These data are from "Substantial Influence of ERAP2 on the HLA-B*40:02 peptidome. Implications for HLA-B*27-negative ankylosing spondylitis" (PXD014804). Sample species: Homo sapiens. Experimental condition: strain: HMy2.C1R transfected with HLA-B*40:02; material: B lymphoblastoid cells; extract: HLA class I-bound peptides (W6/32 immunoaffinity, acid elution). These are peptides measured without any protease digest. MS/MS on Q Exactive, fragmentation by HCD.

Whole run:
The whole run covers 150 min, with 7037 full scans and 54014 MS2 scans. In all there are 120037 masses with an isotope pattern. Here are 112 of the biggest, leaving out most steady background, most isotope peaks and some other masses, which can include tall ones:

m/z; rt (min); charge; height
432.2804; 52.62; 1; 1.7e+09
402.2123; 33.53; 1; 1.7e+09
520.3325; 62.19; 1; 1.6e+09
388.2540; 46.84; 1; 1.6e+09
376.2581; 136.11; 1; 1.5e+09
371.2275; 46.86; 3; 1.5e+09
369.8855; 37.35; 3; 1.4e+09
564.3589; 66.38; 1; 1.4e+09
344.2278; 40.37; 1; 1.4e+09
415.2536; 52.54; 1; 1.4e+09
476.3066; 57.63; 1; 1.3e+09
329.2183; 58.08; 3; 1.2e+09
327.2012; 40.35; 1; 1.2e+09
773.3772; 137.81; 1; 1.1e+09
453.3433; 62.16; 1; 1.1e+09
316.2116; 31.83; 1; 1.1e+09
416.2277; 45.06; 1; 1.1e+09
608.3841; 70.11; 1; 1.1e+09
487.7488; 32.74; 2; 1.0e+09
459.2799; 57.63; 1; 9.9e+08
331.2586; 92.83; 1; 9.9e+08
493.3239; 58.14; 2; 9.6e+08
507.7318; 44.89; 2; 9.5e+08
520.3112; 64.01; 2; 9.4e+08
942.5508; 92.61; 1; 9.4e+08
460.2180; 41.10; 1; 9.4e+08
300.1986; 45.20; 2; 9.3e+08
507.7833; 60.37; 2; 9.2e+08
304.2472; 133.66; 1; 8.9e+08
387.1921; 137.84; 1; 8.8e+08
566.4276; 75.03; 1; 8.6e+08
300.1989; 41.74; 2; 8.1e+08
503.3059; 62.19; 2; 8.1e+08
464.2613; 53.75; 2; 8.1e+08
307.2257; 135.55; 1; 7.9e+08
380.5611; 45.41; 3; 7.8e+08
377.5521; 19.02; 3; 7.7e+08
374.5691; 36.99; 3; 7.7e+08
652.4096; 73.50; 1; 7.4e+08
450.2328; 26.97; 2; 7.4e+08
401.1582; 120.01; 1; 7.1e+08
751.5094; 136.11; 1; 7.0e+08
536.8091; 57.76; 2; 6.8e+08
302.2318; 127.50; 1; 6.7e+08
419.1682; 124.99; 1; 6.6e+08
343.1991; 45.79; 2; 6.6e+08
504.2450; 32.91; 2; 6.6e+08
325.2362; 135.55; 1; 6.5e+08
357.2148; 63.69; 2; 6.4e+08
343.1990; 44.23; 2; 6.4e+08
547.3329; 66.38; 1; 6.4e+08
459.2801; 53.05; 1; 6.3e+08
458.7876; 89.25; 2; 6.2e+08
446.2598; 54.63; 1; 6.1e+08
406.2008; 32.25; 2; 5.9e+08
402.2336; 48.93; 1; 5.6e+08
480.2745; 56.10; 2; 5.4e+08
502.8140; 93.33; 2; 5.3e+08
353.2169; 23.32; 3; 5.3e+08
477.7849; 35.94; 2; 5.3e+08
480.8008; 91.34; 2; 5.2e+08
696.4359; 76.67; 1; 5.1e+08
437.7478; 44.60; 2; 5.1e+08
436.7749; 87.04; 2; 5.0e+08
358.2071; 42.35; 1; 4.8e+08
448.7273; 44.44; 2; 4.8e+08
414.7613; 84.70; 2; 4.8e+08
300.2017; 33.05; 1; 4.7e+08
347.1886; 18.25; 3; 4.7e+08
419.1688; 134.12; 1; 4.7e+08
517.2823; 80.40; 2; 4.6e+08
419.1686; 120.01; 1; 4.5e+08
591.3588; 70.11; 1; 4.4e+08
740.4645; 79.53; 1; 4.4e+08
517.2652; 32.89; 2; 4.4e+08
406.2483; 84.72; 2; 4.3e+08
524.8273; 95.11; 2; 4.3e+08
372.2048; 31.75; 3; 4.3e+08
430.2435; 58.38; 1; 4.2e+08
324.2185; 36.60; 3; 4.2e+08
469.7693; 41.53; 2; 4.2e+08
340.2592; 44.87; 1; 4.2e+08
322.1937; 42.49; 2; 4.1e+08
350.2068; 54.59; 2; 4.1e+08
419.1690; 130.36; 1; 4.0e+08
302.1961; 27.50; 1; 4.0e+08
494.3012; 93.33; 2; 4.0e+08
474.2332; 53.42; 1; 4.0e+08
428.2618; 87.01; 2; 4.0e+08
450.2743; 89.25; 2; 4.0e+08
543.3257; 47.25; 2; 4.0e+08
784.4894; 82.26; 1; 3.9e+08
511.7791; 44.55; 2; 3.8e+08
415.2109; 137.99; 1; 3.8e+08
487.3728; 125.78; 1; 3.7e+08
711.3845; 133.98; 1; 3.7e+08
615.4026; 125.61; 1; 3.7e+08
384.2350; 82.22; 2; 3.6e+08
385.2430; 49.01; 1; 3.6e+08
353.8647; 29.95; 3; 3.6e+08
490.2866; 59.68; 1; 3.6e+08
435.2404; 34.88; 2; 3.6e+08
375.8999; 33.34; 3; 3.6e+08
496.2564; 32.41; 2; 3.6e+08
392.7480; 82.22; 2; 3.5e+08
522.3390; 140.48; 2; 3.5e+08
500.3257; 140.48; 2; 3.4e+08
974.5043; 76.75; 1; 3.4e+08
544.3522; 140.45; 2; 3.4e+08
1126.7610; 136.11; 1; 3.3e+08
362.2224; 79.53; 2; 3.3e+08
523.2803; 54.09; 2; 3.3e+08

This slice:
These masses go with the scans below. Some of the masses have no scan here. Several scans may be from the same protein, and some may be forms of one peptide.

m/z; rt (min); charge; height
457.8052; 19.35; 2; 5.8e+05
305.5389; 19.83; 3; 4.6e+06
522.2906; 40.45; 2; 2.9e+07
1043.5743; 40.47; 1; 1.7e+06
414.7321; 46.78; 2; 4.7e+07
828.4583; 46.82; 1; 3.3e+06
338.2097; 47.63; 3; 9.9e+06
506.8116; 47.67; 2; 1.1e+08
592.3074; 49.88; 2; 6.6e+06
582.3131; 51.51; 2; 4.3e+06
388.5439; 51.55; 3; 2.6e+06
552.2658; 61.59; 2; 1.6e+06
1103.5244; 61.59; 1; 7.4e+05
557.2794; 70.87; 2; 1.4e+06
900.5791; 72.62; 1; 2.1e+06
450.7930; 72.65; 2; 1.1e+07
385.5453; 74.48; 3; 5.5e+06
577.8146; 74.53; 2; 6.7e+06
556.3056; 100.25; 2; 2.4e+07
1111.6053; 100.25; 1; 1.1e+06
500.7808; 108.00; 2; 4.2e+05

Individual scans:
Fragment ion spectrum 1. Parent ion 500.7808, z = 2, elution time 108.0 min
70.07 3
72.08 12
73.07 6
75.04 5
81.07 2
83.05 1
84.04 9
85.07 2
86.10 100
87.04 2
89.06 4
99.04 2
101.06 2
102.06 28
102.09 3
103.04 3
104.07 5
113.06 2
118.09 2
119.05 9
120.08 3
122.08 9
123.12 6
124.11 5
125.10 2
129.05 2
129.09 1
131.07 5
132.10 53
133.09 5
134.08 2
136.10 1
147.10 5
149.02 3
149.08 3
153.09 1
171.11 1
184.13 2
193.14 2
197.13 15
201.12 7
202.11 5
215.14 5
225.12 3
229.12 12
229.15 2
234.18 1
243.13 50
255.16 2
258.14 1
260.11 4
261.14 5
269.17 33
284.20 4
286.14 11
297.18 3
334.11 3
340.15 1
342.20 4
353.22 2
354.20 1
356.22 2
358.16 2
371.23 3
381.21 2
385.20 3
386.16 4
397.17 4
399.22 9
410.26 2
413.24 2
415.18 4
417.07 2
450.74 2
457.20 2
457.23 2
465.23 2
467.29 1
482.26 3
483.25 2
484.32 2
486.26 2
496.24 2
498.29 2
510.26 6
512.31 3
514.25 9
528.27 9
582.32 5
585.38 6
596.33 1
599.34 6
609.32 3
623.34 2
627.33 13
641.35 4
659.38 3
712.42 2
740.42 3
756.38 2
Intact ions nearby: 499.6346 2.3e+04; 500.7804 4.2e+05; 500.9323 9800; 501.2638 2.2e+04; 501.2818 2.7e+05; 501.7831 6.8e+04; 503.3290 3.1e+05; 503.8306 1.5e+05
Peptide matches:
1. VELDGLLEI	60%
2. VEGIEIVEL	35%
More than one peptide fits the precursor and some of the fragments.
From: Cytoplasmic FMR1-interacting protein 1 (CYFIP1, Q7L576), if the peptide is right
Assigned peaks (best match): Imm-V at 72.08 | Imm-E-H2O at 84.04 | Imm-L/I at 86.10 | Imm-E at 102.06 | y1+ at 132.10 | internal GL at 171.11 | a2+ at 201.12 | b2+ at 229.12 | y2-H2O+ at 243.13 | y2+ at 261.14 | internal GLL at 284.20 | internal LDG at 286.14 | internal ELD-H2O at 340.15 | b3+ at 342.20 | y3-H2O+ at 356.22 | internal ELD at 358.16 | internal LDGL at 399.22 | internal GLLE at 413.24 | internal ELDG at 415.18 | b4+ at 457.23 | a5+ at 486.26 | b5-H2O+ at 496.24 | b5+ at 514.25 | a6+ at 599.34 | b6-H2O+ at 609.32 | b6+ at 627.33 | y6-H2O+ at 641.35 | a7+ at 712.42 | b7+ at 740.42

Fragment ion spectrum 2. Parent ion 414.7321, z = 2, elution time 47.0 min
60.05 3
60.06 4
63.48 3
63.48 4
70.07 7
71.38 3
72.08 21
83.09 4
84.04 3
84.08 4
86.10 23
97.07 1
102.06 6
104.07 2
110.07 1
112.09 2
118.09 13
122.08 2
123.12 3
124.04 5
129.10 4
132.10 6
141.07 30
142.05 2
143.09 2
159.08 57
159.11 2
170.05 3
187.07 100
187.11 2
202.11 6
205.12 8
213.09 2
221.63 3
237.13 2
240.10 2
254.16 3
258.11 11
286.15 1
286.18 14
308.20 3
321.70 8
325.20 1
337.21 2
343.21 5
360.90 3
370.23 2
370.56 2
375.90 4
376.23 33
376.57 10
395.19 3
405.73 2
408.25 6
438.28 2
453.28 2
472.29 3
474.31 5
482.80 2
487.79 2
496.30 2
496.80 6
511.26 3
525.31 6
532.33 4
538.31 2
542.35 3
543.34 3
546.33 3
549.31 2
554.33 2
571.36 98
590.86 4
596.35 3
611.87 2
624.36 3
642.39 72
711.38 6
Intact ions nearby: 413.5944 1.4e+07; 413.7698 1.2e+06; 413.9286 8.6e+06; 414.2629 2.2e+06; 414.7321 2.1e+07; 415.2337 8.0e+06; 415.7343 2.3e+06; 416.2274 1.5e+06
Peptide matches:
1. GEAPRISV	99%
From: Eukaryotic translation initiation factor 3 subunit B (EIF3B, P55884)
Assigned peaks: Imm-S at 60.05 | Imm-P at 70.07 | Imm-V at 72.08 | Imm-E-H2O at 84.04 | Imm-L/I at 86.10 | Imm-E at 102.06 | Imm-R-NH3 at 112.09 | y1+ at 118.09 | a2+ at 159.08 | b2+ at 187.07 | y2-H2O+ at 187.11 | y2+ at 205.12 | b3-H2O+ at 240.10 | internal PR at 254.16 | b3+ at 258.11 | y5++ at 286.18 | y6++ at 321.70 | internal APR at 325.20 | parent-H2O++ at 405.73 | internal APRI at 438.28 | y4+ at 474.31 | b5+ at 511.26 | y5-NH3+ at 554.33 | y5+ at 571.36 | y6+ at 642.39 | b7+ at 711.38

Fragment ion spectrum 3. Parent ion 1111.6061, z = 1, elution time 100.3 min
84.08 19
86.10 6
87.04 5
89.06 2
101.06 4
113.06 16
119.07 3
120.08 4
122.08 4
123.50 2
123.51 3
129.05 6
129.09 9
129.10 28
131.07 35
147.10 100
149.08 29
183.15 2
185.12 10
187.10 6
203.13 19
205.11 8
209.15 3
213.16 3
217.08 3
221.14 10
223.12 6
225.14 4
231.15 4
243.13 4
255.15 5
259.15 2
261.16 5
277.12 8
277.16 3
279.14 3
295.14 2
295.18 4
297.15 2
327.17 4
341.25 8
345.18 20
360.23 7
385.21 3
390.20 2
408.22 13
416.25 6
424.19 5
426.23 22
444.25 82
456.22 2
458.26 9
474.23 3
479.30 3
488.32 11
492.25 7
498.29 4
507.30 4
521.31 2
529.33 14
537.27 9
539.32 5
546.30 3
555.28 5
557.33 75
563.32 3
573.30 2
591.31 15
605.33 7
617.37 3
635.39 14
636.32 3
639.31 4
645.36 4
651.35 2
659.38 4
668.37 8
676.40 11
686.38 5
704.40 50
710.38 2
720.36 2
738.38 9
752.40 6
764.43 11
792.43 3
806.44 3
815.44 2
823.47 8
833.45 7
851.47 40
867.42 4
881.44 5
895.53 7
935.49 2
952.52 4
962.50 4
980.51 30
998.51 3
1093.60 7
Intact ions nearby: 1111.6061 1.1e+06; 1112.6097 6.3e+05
Peptide matches:
1. SEKVIFFEL	99%
From: Transmembrane emp24 domain-containing protein 5 (TMED5, Q9Y3A6)
Assigned peaks: Imm-K-NH3 at 84.08 | Imm-L/I at 86.10 | Imm-F at 120.08 | b2+ at 217.08 | y2-H2O+ at 243.13 | internal KVI at 341.25 | b3+ at 345.18 | internal VIF at 360.23 | y3-H2O+ at 390.20 | a4+ at 416.25 | internal FFE at 424.19 | b4-H2O+ at 426.23 | b4+ at 444.25 | internal KVIF at 488.32 | internal VIFF at 507.30 | a5+ at 529.33 | y4-H2O+ at 537.27 | b5-H2O+ at 539.32 | y4+ at 555.28 | b5+ at 557.33 | y5+ at 668.37 | a6+ at 676.40 | b6-H2O+ at 686.38 | b6+ at 704.40 | a7+ at 823.47 | b7-H2O+ at 833.45 | b7+ at 851.47 | y7+ at 895.53 | a8+ at 952.52 | b8-H2O+ at 962.50 | b8+ at 980.51 | parent-H2O+ at 1093.60

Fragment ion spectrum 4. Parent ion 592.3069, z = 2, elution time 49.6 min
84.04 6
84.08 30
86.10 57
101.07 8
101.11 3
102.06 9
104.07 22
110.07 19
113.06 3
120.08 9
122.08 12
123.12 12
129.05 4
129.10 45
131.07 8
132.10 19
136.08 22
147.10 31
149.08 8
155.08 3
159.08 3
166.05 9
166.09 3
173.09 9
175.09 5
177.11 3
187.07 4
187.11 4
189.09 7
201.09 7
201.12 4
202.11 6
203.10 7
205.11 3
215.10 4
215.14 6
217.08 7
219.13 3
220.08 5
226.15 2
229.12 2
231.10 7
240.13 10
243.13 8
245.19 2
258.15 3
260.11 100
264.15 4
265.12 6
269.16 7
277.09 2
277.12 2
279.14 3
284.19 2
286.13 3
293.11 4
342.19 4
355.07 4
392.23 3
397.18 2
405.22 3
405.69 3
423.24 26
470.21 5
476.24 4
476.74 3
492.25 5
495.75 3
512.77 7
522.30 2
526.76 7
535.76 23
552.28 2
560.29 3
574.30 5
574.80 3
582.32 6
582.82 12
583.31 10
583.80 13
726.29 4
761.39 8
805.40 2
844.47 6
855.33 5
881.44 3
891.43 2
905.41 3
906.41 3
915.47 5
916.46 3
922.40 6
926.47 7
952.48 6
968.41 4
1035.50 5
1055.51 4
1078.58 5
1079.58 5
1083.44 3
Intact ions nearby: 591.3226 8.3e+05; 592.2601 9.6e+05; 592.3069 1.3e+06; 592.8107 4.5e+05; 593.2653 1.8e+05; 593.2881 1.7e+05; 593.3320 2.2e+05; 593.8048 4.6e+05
Peptide matches:
1. KEFEQVPGHL	99%
From: Protein associated with UVRAG as autophagy enhancer (RUBCNL, Q9H714)
Assigned peaks: Imm-E-H2O at 84.04 | Imm-K-NH3 at 84.08 | Imm-L/I at 86.10 | Imm-Q at 101.07 | a1+ at 101.11 | Imm-E at 102.06 | Imm-H at 110.07 | Imm-F at 120.08 | y1+ at 132.10 | b2-H2O+ at 240.13 | b2+ at 258.15 | y2+ at 269.16 | y4-H2O+ at 405.22 | y4+ at 423.24 | y5+ at 522.30 | b9++ at 526.76 | parent-H2O++ at 583.31 | parent-NH3++ at 583.80 | b8+ at 915.47 | y8+ at 926.47 | b9-NH3+ at 1035.50 | y9+ at 1055.51

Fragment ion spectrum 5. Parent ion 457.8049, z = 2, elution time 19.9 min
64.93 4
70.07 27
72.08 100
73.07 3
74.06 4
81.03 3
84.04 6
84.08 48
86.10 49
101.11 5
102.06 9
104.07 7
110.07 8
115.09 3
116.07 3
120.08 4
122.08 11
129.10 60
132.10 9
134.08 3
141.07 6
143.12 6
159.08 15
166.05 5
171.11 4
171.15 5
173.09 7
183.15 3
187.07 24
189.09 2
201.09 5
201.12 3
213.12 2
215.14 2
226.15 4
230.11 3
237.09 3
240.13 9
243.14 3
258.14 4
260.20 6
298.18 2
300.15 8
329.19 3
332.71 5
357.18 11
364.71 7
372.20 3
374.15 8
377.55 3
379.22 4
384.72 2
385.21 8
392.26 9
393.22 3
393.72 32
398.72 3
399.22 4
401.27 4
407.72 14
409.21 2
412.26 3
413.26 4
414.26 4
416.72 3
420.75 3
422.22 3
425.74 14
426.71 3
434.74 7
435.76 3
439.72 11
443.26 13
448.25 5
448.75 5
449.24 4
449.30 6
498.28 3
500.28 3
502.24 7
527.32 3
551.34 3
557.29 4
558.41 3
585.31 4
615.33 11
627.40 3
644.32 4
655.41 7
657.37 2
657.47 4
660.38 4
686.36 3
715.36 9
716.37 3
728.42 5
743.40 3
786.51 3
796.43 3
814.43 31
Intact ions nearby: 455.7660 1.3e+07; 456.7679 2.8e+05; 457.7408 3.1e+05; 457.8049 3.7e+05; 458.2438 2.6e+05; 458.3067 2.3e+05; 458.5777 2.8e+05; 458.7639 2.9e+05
Peptide matches:
1. KEVAVKKL	98%
From: Mitogen-activated protein kinase kinase kinase 20 (MAP3K20, Q9NYL2)
Assigned peaks: Imm-V at 72.08 | Imm-E-H2O at 84.04 | Imm-K-NH3 at 84.08 | Imm-L/I at 86.10 | a1+ at 101.11 | Imm-E at 102.06 | y1+ at 132.10 | b2-H2O+ at 240.13 | b2+ at 258.14 | y2+ at 260.20 | internal EVA at 300.15 | b7++ at 392.26 | b5+ at 527.32 | y5+ at 558.41 | b6+ at 655.41 | y6+ at 657.47 | y7+ at 786.51

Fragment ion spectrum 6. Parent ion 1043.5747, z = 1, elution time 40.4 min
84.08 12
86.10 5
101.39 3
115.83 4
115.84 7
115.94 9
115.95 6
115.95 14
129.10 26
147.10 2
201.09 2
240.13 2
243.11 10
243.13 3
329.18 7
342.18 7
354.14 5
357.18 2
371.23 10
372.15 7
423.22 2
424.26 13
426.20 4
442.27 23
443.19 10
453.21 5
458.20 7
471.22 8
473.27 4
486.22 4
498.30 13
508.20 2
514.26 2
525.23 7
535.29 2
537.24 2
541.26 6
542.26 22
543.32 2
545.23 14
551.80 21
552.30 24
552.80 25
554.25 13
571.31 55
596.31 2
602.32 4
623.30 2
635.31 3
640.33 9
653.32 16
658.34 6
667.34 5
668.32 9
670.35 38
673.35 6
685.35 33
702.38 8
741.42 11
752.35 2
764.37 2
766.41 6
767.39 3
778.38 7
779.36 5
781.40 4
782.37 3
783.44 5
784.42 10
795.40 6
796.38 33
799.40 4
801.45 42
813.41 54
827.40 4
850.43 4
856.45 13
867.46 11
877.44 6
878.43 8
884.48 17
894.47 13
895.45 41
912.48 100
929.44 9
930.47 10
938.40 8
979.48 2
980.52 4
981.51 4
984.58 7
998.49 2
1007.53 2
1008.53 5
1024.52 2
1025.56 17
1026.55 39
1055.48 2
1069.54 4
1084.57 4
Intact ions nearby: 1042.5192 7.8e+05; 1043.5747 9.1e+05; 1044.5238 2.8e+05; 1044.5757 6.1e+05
Peptide matches:
1. LEKAENQVL	99%
From: B-cell receptor-associated protein 31 (BCAP31, P51572)
Assigned peaks: Imm-K-NH3 at 84.08 | Imm-L/I at 86.10 | internal AE at 201.09 | internal NQ at 243.11 | b2+ at 243.13 | internal EKA at 329.18 | internal NQV at 342.18 | internal ENQ-H2O at 354.14 | b3+ at 371.23 | internal ENQ at 372.15 | b4-H2O+ at 424.26 | b4+ at 442.27 | internal AENQ at 443.19 | internal ENQV at 471.22 | y4+ at 473.27 | b5+ at 571.31 | y5+ at 602.32 | b6-H2O+ at 667.34 | b6-NH3+ at 668.32 | y6+ at 673.35 | b6+ at 685.35 | y7-H2O+ at 783.44 | y7-NH3+ at 784.42 | b7-H2O+ at 795.40 | b7-NH3+ at 796.38 | y7+ at 801.45 | b7+ at 813.41 | a8+ at 884.48 | b8-H2O+ at 894.47 | b8-NH3+ at 895.45 | b8+ at 912.48 | parent-H2O+ at 1025.56 | parent-NH3+ at 1026.55

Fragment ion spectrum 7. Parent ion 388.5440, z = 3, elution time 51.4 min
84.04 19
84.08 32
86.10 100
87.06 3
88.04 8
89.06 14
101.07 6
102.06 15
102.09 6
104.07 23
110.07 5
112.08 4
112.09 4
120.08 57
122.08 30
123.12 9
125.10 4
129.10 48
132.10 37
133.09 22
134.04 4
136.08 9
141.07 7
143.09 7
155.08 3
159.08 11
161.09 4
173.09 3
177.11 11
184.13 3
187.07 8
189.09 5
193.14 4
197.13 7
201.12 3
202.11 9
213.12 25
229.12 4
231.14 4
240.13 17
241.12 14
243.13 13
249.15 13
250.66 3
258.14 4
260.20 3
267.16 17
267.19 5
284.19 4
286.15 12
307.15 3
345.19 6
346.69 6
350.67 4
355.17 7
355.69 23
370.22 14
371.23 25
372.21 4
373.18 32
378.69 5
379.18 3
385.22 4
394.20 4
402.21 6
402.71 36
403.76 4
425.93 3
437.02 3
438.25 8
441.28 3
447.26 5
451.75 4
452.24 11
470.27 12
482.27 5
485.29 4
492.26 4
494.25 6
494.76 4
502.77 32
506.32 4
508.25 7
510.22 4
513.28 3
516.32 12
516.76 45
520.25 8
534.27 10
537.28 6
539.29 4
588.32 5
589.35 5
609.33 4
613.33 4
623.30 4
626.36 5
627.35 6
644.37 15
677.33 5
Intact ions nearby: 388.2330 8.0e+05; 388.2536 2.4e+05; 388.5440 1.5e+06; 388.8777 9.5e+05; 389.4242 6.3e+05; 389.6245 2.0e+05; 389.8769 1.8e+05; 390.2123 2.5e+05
Peptide matches:
1. RESFQRVEL	99%
From: NF-kappa-B inhibitor-interacting Ras-like protein 2 (NKIRAS2, Q9NYR9)
Assigned peaks: Imm-E-H2O at 84.04 | Imm-L/I at 86.10 | Imm-Q at 101.07 | Imm-E at 102.06 | Imm-R-NH3 at 112.09 | Imm-F at 120.08 | y1+ at 132.10 | y2-H2O+ at 243.13 | b2+ at 286.15 | a3+ at 345.19 | b3-H2O+ at 355.17 | b3+ at 373.18 | internal RVE at 385.22 | b6-NH3++ at 394.20 | b6++ at 402.71 | b7++ at 452.24 | a4+ at 492.26 | b8-NH3++ at 508.25 | internal QRVE at 513.28 | y4+ at 516.32 | b8++ at 516.76 | b4+ at 520.25 | y5-H2O+ at 626.36 | y5-NH3+ at 627.35 | y5+ at 644.37

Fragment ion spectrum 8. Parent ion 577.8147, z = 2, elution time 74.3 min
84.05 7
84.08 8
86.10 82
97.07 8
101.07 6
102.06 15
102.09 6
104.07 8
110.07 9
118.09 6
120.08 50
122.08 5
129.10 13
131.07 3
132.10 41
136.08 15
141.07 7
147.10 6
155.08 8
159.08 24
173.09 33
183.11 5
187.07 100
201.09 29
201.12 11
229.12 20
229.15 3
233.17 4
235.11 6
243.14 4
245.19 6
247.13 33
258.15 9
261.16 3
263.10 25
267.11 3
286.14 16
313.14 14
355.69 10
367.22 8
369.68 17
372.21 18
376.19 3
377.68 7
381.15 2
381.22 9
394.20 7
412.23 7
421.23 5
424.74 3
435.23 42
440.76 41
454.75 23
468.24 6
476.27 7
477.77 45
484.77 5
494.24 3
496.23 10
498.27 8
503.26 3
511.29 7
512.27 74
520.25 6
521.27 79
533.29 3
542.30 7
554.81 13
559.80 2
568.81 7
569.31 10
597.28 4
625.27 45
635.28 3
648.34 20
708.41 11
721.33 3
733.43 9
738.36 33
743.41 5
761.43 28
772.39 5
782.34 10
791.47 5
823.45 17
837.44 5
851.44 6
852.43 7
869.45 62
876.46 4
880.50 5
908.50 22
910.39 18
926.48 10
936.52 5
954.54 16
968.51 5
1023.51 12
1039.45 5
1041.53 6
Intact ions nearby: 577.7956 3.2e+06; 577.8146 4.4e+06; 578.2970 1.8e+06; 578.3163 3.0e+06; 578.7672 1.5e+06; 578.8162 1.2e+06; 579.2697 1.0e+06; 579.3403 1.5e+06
Peptide matches:
1. AEYRKLFDL	99%
From: Cytoplasmic FMR1-interacting protein 1 (CYFIP1, Q7L576)
Assigned peaks: Imm-E-H2O at 84.05 | Imm-K-NH3 at 84.08 | Imm-L/I at 86.10 | Imm-E at 102.06 | Imm-F at 120.08 | y1+ at 132.10 | Imm-Y at 136.08 | a2+ at 173.09 | b2+ at 201.09 | y2-H2O+ at 229.12 | internal LF-CO at 233.17 | internal FD-CO at 235.11 | y2+ at 247.13 | internal LF at 261.16 | internal FD at 263.10 | b6-H2O++ at 372.21 | y3-H2O+ at 376.19 | b6++ at 381.22 | y3+ at 394.20 | b7++ at 454.75 | y7++ at 477.77 | b8-H2O++ at 503.26 | b8++ at 512.27 | b4+ at 520.25 | y8-H2O++ at 533.29 | y8++ at 542.30 | parent-H2O++ at 568.81 | b5+ at 648.34 | a6+ at 733.43 | b6-H2O+ at 743.41 | b6+ at 761.43 | a7+ at 880.50 | b7+ at 908.50 | y7-H2O+ at 936.52 | y7+ at 954.54

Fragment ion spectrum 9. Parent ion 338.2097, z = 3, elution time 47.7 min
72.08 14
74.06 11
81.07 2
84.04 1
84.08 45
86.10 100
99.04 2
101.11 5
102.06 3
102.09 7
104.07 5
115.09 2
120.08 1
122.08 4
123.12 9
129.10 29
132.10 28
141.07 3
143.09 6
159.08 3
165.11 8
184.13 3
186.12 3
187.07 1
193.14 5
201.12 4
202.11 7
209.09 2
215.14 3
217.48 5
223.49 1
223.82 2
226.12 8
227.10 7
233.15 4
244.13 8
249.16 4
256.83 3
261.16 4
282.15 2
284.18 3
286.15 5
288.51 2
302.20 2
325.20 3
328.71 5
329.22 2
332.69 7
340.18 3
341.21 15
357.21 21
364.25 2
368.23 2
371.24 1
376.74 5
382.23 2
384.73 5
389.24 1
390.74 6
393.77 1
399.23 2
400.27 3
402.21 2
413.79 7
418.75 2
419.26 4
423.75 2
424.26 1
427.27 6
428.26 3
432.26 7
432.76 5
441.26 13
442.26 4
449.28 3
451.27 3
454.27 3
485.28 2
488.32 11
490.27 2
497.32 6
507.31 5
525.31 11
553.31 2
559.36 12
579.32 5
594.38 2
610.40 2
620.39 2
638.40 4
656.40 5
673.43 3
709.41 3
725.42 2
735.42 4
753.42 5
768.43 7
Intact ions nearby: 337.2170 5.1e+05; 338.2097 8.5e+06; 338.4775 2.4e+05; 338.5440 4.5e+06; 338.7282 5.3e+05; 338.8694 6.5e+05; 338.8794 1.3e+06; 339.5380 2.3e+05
Peptide matches:
1. KDIPARVTL	99%
From: Eukaryotic translation initiation factor 3 subunit B (EIF3B, P55884)
Assigned peaks: Imm-V at 72.08 | Imm-T at 74.06 | Imm-K-NH3 at 84.08 | Imm-L/I at 86.10 | a1+ at 101.11 | y1+ at 132.10 | internal VT at 201.12 | y2-H2O+ at 215.14 | b2-H2O+ at 226.12 | b2-NH3+ at 227.10 | y2+ at 233.15 | b2+ at 244.13 | internal PAR at 325.20 | y6++ at 328.71 | a3+ at 329.22 | b6-NH3++ at 332.69 | b3-NH3+ at 340.18 | b6++ at 341.21 | b3+ at 357.21 | b7-NH3++ at 382.23 | b7++ at 390.74 | internal ARVT at 428.26 | b8-H2O++ at 432.26 | b8++ at 441.26 | b4+ at 454.27 | y4+ at 488.32 | internal PARVT at 525.31 | y5+ at 559.36 | y6-H2O+ at 638.40 | y6+ at 656.40

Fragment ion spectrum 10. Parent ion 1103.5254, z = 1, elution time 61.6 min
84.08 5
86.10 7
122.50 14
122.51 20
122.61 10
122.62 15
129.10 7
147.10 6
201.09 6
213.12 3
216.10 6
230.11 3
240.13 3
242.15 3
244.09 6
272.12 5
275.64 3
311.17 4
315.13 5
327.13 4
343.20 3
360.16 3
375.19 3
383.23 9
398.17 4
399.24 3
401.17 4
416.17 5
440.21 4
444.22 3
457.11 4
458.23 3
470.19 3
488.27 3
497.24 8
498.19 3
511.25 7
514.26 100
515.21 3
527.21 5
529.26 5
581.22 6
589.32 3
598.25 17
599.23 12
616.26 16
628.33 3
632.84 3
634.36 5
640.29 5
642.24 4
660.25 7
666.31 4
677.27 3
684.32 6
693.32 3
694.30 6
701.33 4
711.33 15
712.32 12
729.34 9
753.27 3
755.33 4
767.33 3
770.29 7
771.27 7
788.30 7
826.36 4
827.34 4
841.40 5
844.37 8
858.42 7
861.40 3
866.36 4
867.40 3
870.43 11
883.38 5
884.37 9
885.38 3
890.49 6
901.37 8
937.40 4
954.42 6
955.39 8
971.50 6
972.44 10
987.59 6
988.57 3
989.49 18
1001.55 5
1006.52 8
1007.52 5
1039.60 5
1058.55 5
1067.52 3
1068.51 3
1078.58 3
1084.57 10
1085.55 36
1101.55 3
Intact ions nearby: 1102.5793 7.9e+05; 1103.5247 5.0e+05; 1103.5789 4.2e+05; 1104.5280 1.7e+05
Peptide matches:
1. AEAENTIDQL	99%
From: Microtubule organization protein AKNA (AKNA, Q7Z591)
Assigned peaks: Imm-L/I at 86.10 | b2+ at 201.09 | y2-H2O+ at 242.15 | b3+ at 272.12 | internal AEN at 315.13 | y3+ at 375.19 | b4+ at 401.17 | internal AENT at 416.17 | internal ENTI at 458.23 | y4+ at 488.27 | b5-NH3+ at 498.19 | b5+ at 515.21 | y5+ at 589.32 | b6-H2O+ at 598.25 | b6-NH3+ at 599.23 | b6+ at 616.26 | b7-H2O+ at 711.33 | b7-NH3+ at 712.32 | b7+ at 729.34 | b8-H2O+ at 826.36 | b8-NH3+ at 827.34 | b8+ at 844.37 | b9-H2O+ at 954.42 | b9-NH3+ at 955.39

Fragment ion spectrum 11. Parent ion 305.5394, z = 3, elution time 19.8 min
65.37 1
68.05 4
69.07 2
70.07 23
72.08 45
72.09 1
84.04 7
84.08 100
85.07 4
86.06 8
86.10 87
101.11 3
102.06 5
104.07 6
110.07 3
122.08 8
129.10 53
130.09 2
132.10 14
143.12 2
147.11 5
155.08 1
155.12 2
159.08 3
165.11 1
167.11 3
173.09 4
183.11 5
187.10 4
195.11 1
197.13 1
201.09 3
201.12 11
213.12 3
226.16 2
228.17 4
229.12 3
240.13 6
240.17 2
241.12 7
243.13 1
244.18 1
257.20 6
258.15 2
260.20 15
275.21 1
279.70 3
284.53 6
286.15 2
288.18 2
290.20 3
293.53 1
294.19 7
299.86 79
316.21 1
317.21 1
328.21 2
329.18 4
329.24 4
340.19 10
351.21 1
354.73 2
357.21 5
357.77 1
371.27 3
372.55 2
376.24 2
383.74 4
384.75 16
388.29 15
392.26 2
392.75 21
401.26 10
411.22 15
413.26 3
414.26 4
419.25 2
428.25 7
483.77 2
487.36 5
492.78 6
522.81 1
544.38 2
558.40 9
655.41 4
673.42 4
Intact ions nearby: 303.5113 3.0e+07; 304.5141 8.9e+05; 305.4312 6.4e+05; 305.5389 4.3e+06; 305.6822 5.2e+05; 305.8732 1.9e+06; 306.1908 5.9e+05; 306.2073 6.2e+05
The same neutral mass as scan 5, in a different charge state and at about the same time. Shared peaks include that scan's b2+, b6+, b7++, y1+, y2+ and y5+.
Peptide matches:
1. KEVAVKKL	99%
From: Mitogen-activated protein kinase kinase kinase 20 (MAP3K20, Q9NYL2)
Assigned peaks: Imm-V at 72.08 | Imm-E-H2O at 84.04 | Imm-K-NH3 at 84.08 | Imm-L/I at 86.10 | a1+ at 101.11 | Imm-E at 102.06 | y1+ at 132.10 | internal EV-CO at 201.12 | internal VK at 228.17 | internal EV at 229.12 | b2-H2O+ at 240.13 | b2-NH3+ at 241.12 | y4++ at 244.18 | internal KK at 257.20 | b2+ at 258.15 | y2+ at 260.20 | y5++ at 279.70 | parent-NH3+++ at 299.86 | b6++ at 328.21 | y6++ at 329.24 | b3-NH3+ at 340.19 | b3+ at 357.21 | y3-NH3+ at 371.27 | b7-NH3++ at 383.74 | y7-H2O++ at 384.75 | y3+ at 388.29 | b7++ at 392.26 | b4-NH3+ at 411.22 | b4+ at 428.25 | y4+ at 487.36 | y5+ at 558.40 | b6+ at 655.41

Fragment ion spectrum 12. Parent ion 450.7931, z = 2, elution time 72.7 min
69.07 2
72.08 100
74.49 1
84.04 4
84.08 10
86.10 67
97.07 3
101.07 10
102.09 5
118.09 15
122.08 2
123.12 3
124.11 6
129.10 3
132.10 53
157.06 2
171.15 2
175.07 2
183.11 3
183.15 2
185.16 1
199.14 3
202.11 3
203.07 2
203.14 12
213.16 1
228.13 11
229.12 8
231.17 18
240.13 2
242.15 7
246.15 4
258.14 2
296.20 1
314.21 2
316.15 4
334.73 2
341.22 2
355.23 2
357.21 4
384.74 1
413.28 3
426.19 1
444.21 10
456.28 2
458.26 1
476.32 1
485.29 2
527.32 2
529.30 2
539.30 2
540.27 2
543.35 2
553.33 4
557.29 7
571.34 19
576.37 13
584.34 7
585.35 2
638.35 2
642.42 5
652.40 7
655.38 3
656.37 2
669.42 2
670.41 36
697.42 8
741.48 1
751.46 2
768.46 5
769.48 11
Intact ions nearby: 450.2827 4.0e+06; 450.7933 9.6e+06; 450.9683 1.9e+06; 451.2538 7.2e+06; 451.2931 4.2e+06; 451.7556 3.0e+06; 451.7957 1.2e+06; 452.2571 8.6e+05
Peptide matches:
1. KEVTIVVL	99%
From: NF-kappa-B inhibitor-interacting Ras-like protein 2 (NKIRAS2, Q9NYR9)
Assigned peaks: Imm-V at 72.08 | Imm-E-H2O at 84.04 | Imm-K-NH3 at 84.08 | Imm-L/I at 86.10 | y1+ at 132.10 | internal VV-CO at 171.15 | internal VV at 199.14 | y2-H2O+ at 213.16 | internal EV at 229.12 | y2+ at 231.17 | b2-H2O+ at 240.13 | b2+ at 258.14 | internal VTI-H2O at 296.20 | internal VTI at 314.21 | b3+ at 357.21 | internal VTIV at 413.28 | b4+ at 458.26 | a5+ at 543.35 | b5-H2O+ at 553.33 | b5+ at 571.34 | a6+ at 642.42 | b6-H2O+ at 652.40 | b6+ at 670.41 | b7-H2O+ at 751.46 | b7+ at 769.48

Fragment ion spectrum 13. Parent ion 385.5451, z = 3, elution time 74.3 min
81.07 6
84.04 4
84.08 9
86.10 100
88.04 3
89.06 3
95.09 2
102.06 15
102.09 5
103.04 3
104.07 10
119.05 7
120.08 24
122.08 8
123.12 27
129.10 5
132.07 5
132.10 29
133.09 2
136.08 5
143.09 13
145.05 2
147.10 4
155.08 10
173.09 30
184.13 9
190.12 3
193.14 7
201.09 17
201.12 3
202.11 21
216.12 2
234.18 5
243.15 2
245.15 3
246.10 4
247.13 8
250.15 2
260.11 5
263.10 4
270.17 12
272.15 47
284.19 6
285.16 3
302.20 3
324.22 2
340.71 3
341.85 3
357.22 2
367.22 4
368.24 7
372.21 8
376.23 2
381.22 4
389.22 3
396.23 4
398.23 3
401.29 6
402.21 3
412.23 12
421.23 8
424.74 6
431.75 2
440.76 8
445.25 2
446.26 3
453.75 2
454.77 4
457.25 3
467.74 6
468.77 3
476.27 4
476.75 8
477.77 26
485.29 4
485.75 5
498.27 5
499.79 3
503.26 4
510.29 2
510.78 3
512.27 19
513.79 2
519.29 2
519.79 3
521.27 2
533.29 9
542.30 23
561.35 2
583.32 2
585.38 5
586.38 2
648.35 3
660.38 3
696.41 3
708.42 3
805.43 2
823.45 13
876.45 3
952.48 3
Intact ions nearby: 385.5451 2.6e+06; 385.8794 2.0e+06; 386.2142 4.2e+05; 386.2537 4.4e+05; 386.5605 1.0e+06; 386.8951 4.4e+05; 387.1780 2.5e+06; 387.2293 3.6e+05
The same neutral mass as scan 8, in a different charge state and at about the same time. Shared peaks include scan 8's b2+, b5+, b6++, b8++, y1+, y2+, y7++ and y8++.
Peptide matches:
1. AEYRKLFDL	99%
From: Cytoplasmic FMR1-interacting protein 1 (CYFIP1, Q7L576)
Assigned peaks: Imm-E-H2O at 84.04 | Imm-K-NH3 at 84.08 | Imm-L/I at 86.10 | Imm-D at 88.04 | Imm-E at 102.06 | Imm-F at 120.08 | y1+ at 132.10 | Imm-Y at 136.08 | a2+ at 173.09 | b2+ at 201.09 | y2+ at 247.13 | internal FD at 263.10 | b6-H2O++ at 372.21 | b6++ at 381.22 | y7-H2O++ at 468.77 | y7++ at 477.77 | b8-H2O++ at 503.26 | b8++ at 512.27 | y8-H2O++ at 533.29 | y8++ at 542.30 | internal YRKL at 561.35 | b5+ at 648.35

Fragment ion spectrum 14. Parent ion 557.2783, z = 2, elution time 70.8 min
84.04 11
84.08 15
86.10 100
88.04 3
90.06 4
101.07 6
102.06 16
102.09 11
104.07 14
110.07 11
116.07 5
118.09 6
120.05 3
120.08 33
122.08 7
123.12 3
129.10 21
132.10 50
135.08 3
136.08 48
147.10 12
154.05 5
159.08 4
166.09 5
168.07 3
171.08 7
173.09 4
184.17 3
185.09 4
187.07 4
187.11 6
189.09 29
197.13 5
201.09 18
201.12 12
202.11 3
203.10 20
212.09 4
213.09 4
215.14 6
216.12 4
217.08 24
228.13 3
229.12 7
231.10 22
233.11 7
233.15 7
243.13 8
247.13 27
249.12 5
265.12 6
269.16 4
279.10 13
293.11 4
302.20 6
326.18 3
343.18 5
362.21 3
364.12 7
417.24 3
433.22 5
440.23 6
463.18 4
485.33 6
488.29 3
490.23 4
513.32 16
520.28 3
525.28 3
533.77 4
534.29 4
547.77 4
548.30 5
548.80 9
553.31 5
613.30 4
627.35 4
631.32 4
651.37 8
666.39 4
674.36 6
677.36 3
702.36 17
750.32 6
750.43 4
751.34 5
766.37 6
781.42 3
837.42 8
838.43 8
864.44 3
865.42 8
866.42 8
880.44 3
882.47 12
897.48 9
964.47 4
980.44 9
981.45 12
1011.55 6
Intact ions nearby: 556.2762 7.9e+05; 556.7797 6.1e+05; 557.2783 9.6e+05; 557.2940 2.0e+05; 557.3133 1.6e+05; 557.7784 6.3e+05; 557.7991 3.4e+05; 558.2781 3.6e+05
Peptide matches:
1. SEM[+15.9949]VKLYDL	99%
From: WD repeat-containing protein 82 (WDR82, Q6UXN9)
Assigned peaks: Imm-E-H2O at 84.04 | Imm-K-NH3 at 84.08 | Imm-L/I at 86.10 | Imm-D at 88.04 | Imm-E at 102.06 | y1+ at 132.10 | Imm-Y at 136.08 | a2+ at 189.09 | b2+ at 217.08 | y2-H2O+ at 229.12 | y2+ at 247.13 | b3+ at 364.12 | b4+ at 463.18 | internal KLYD at 520.28 | parent-CH4SO++ at 525.28 | y5+ at 651.37 | y6+ at 750.43 | y7-NH3+ at 880.44 | y7+ at 897.48

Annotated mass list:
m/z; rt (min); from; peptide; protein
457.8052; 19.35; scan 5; KEVAVKKL; MAP3K20
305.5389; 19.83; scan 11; KEVAVKKL; MAP3K20
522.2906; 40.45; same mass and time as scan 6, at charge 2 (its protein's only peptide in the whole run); LEKAENQVL; BCAP31 (rests on one peptide)
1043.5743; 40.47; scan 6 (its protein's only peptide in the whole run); LEKAENQVL; BCAP31 (rests on one peptide)
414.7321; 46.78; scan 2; GEAPRISV; EIF3B
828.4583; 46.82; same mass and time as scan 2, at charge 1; GEAPRISV; EIF3B
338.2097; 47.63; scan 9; KDIPARVTL; EIF3B
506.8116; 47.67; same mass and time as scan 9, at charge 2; KDIPARVTL; EIF3B
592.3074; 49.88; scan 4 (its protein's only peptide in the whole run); KEFEQVPGHL; RUBCNL (rests on one peptide)
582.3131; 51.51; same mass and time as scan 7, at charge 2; RESFQRVEL; NKIRAS2
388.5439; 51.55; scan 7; RESFQRVEL; NKIRAS2
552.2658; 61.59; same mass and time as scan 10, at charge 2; AEAENTIDQL; AKNA
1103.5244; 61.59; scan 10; AEAENTIDQL; AKNA
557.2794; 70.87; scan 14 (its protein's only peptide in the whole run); SEM[+15.9949]VKLYDL; WDR82 (rests on one peptide)
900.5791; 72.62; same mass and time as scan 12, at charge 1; KEVTIVVL; NKIRAS2
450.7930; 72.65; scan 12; KEVTIVVL; NKIRAS2
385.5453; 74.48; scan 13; AEYRKLFDL; CYFIP1
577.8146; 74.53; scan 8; AEYRKLFDL; CYFIP1
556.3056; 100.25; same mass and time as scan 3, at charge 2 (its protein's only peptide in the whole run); SEKVIFFEL; TMED5 (rests on one peptide)
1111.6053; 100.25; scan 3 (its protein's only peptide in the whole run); SEKVIFFEL; TMED5 (rests on one peptide)
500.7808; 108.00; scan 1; VELDGLLEI (uncertain); CYFIP1, if the peptide is right

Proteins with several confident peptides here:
- Scans 2 and 9: 2 peptides of Eukaryotic translation initiation factor 3 subunit B (EIF3B, P55884). These scans cover residues 487-495 and 582-589 of its 814 residues.
- Scans 7 and 12: 2 peptides of NF-kappa-B inhibitor-interacting Ras-like protein 2 (NKIRAS2, Q9NYR9). These scans cover residues 91-99 and 111-118 of its 191 residues.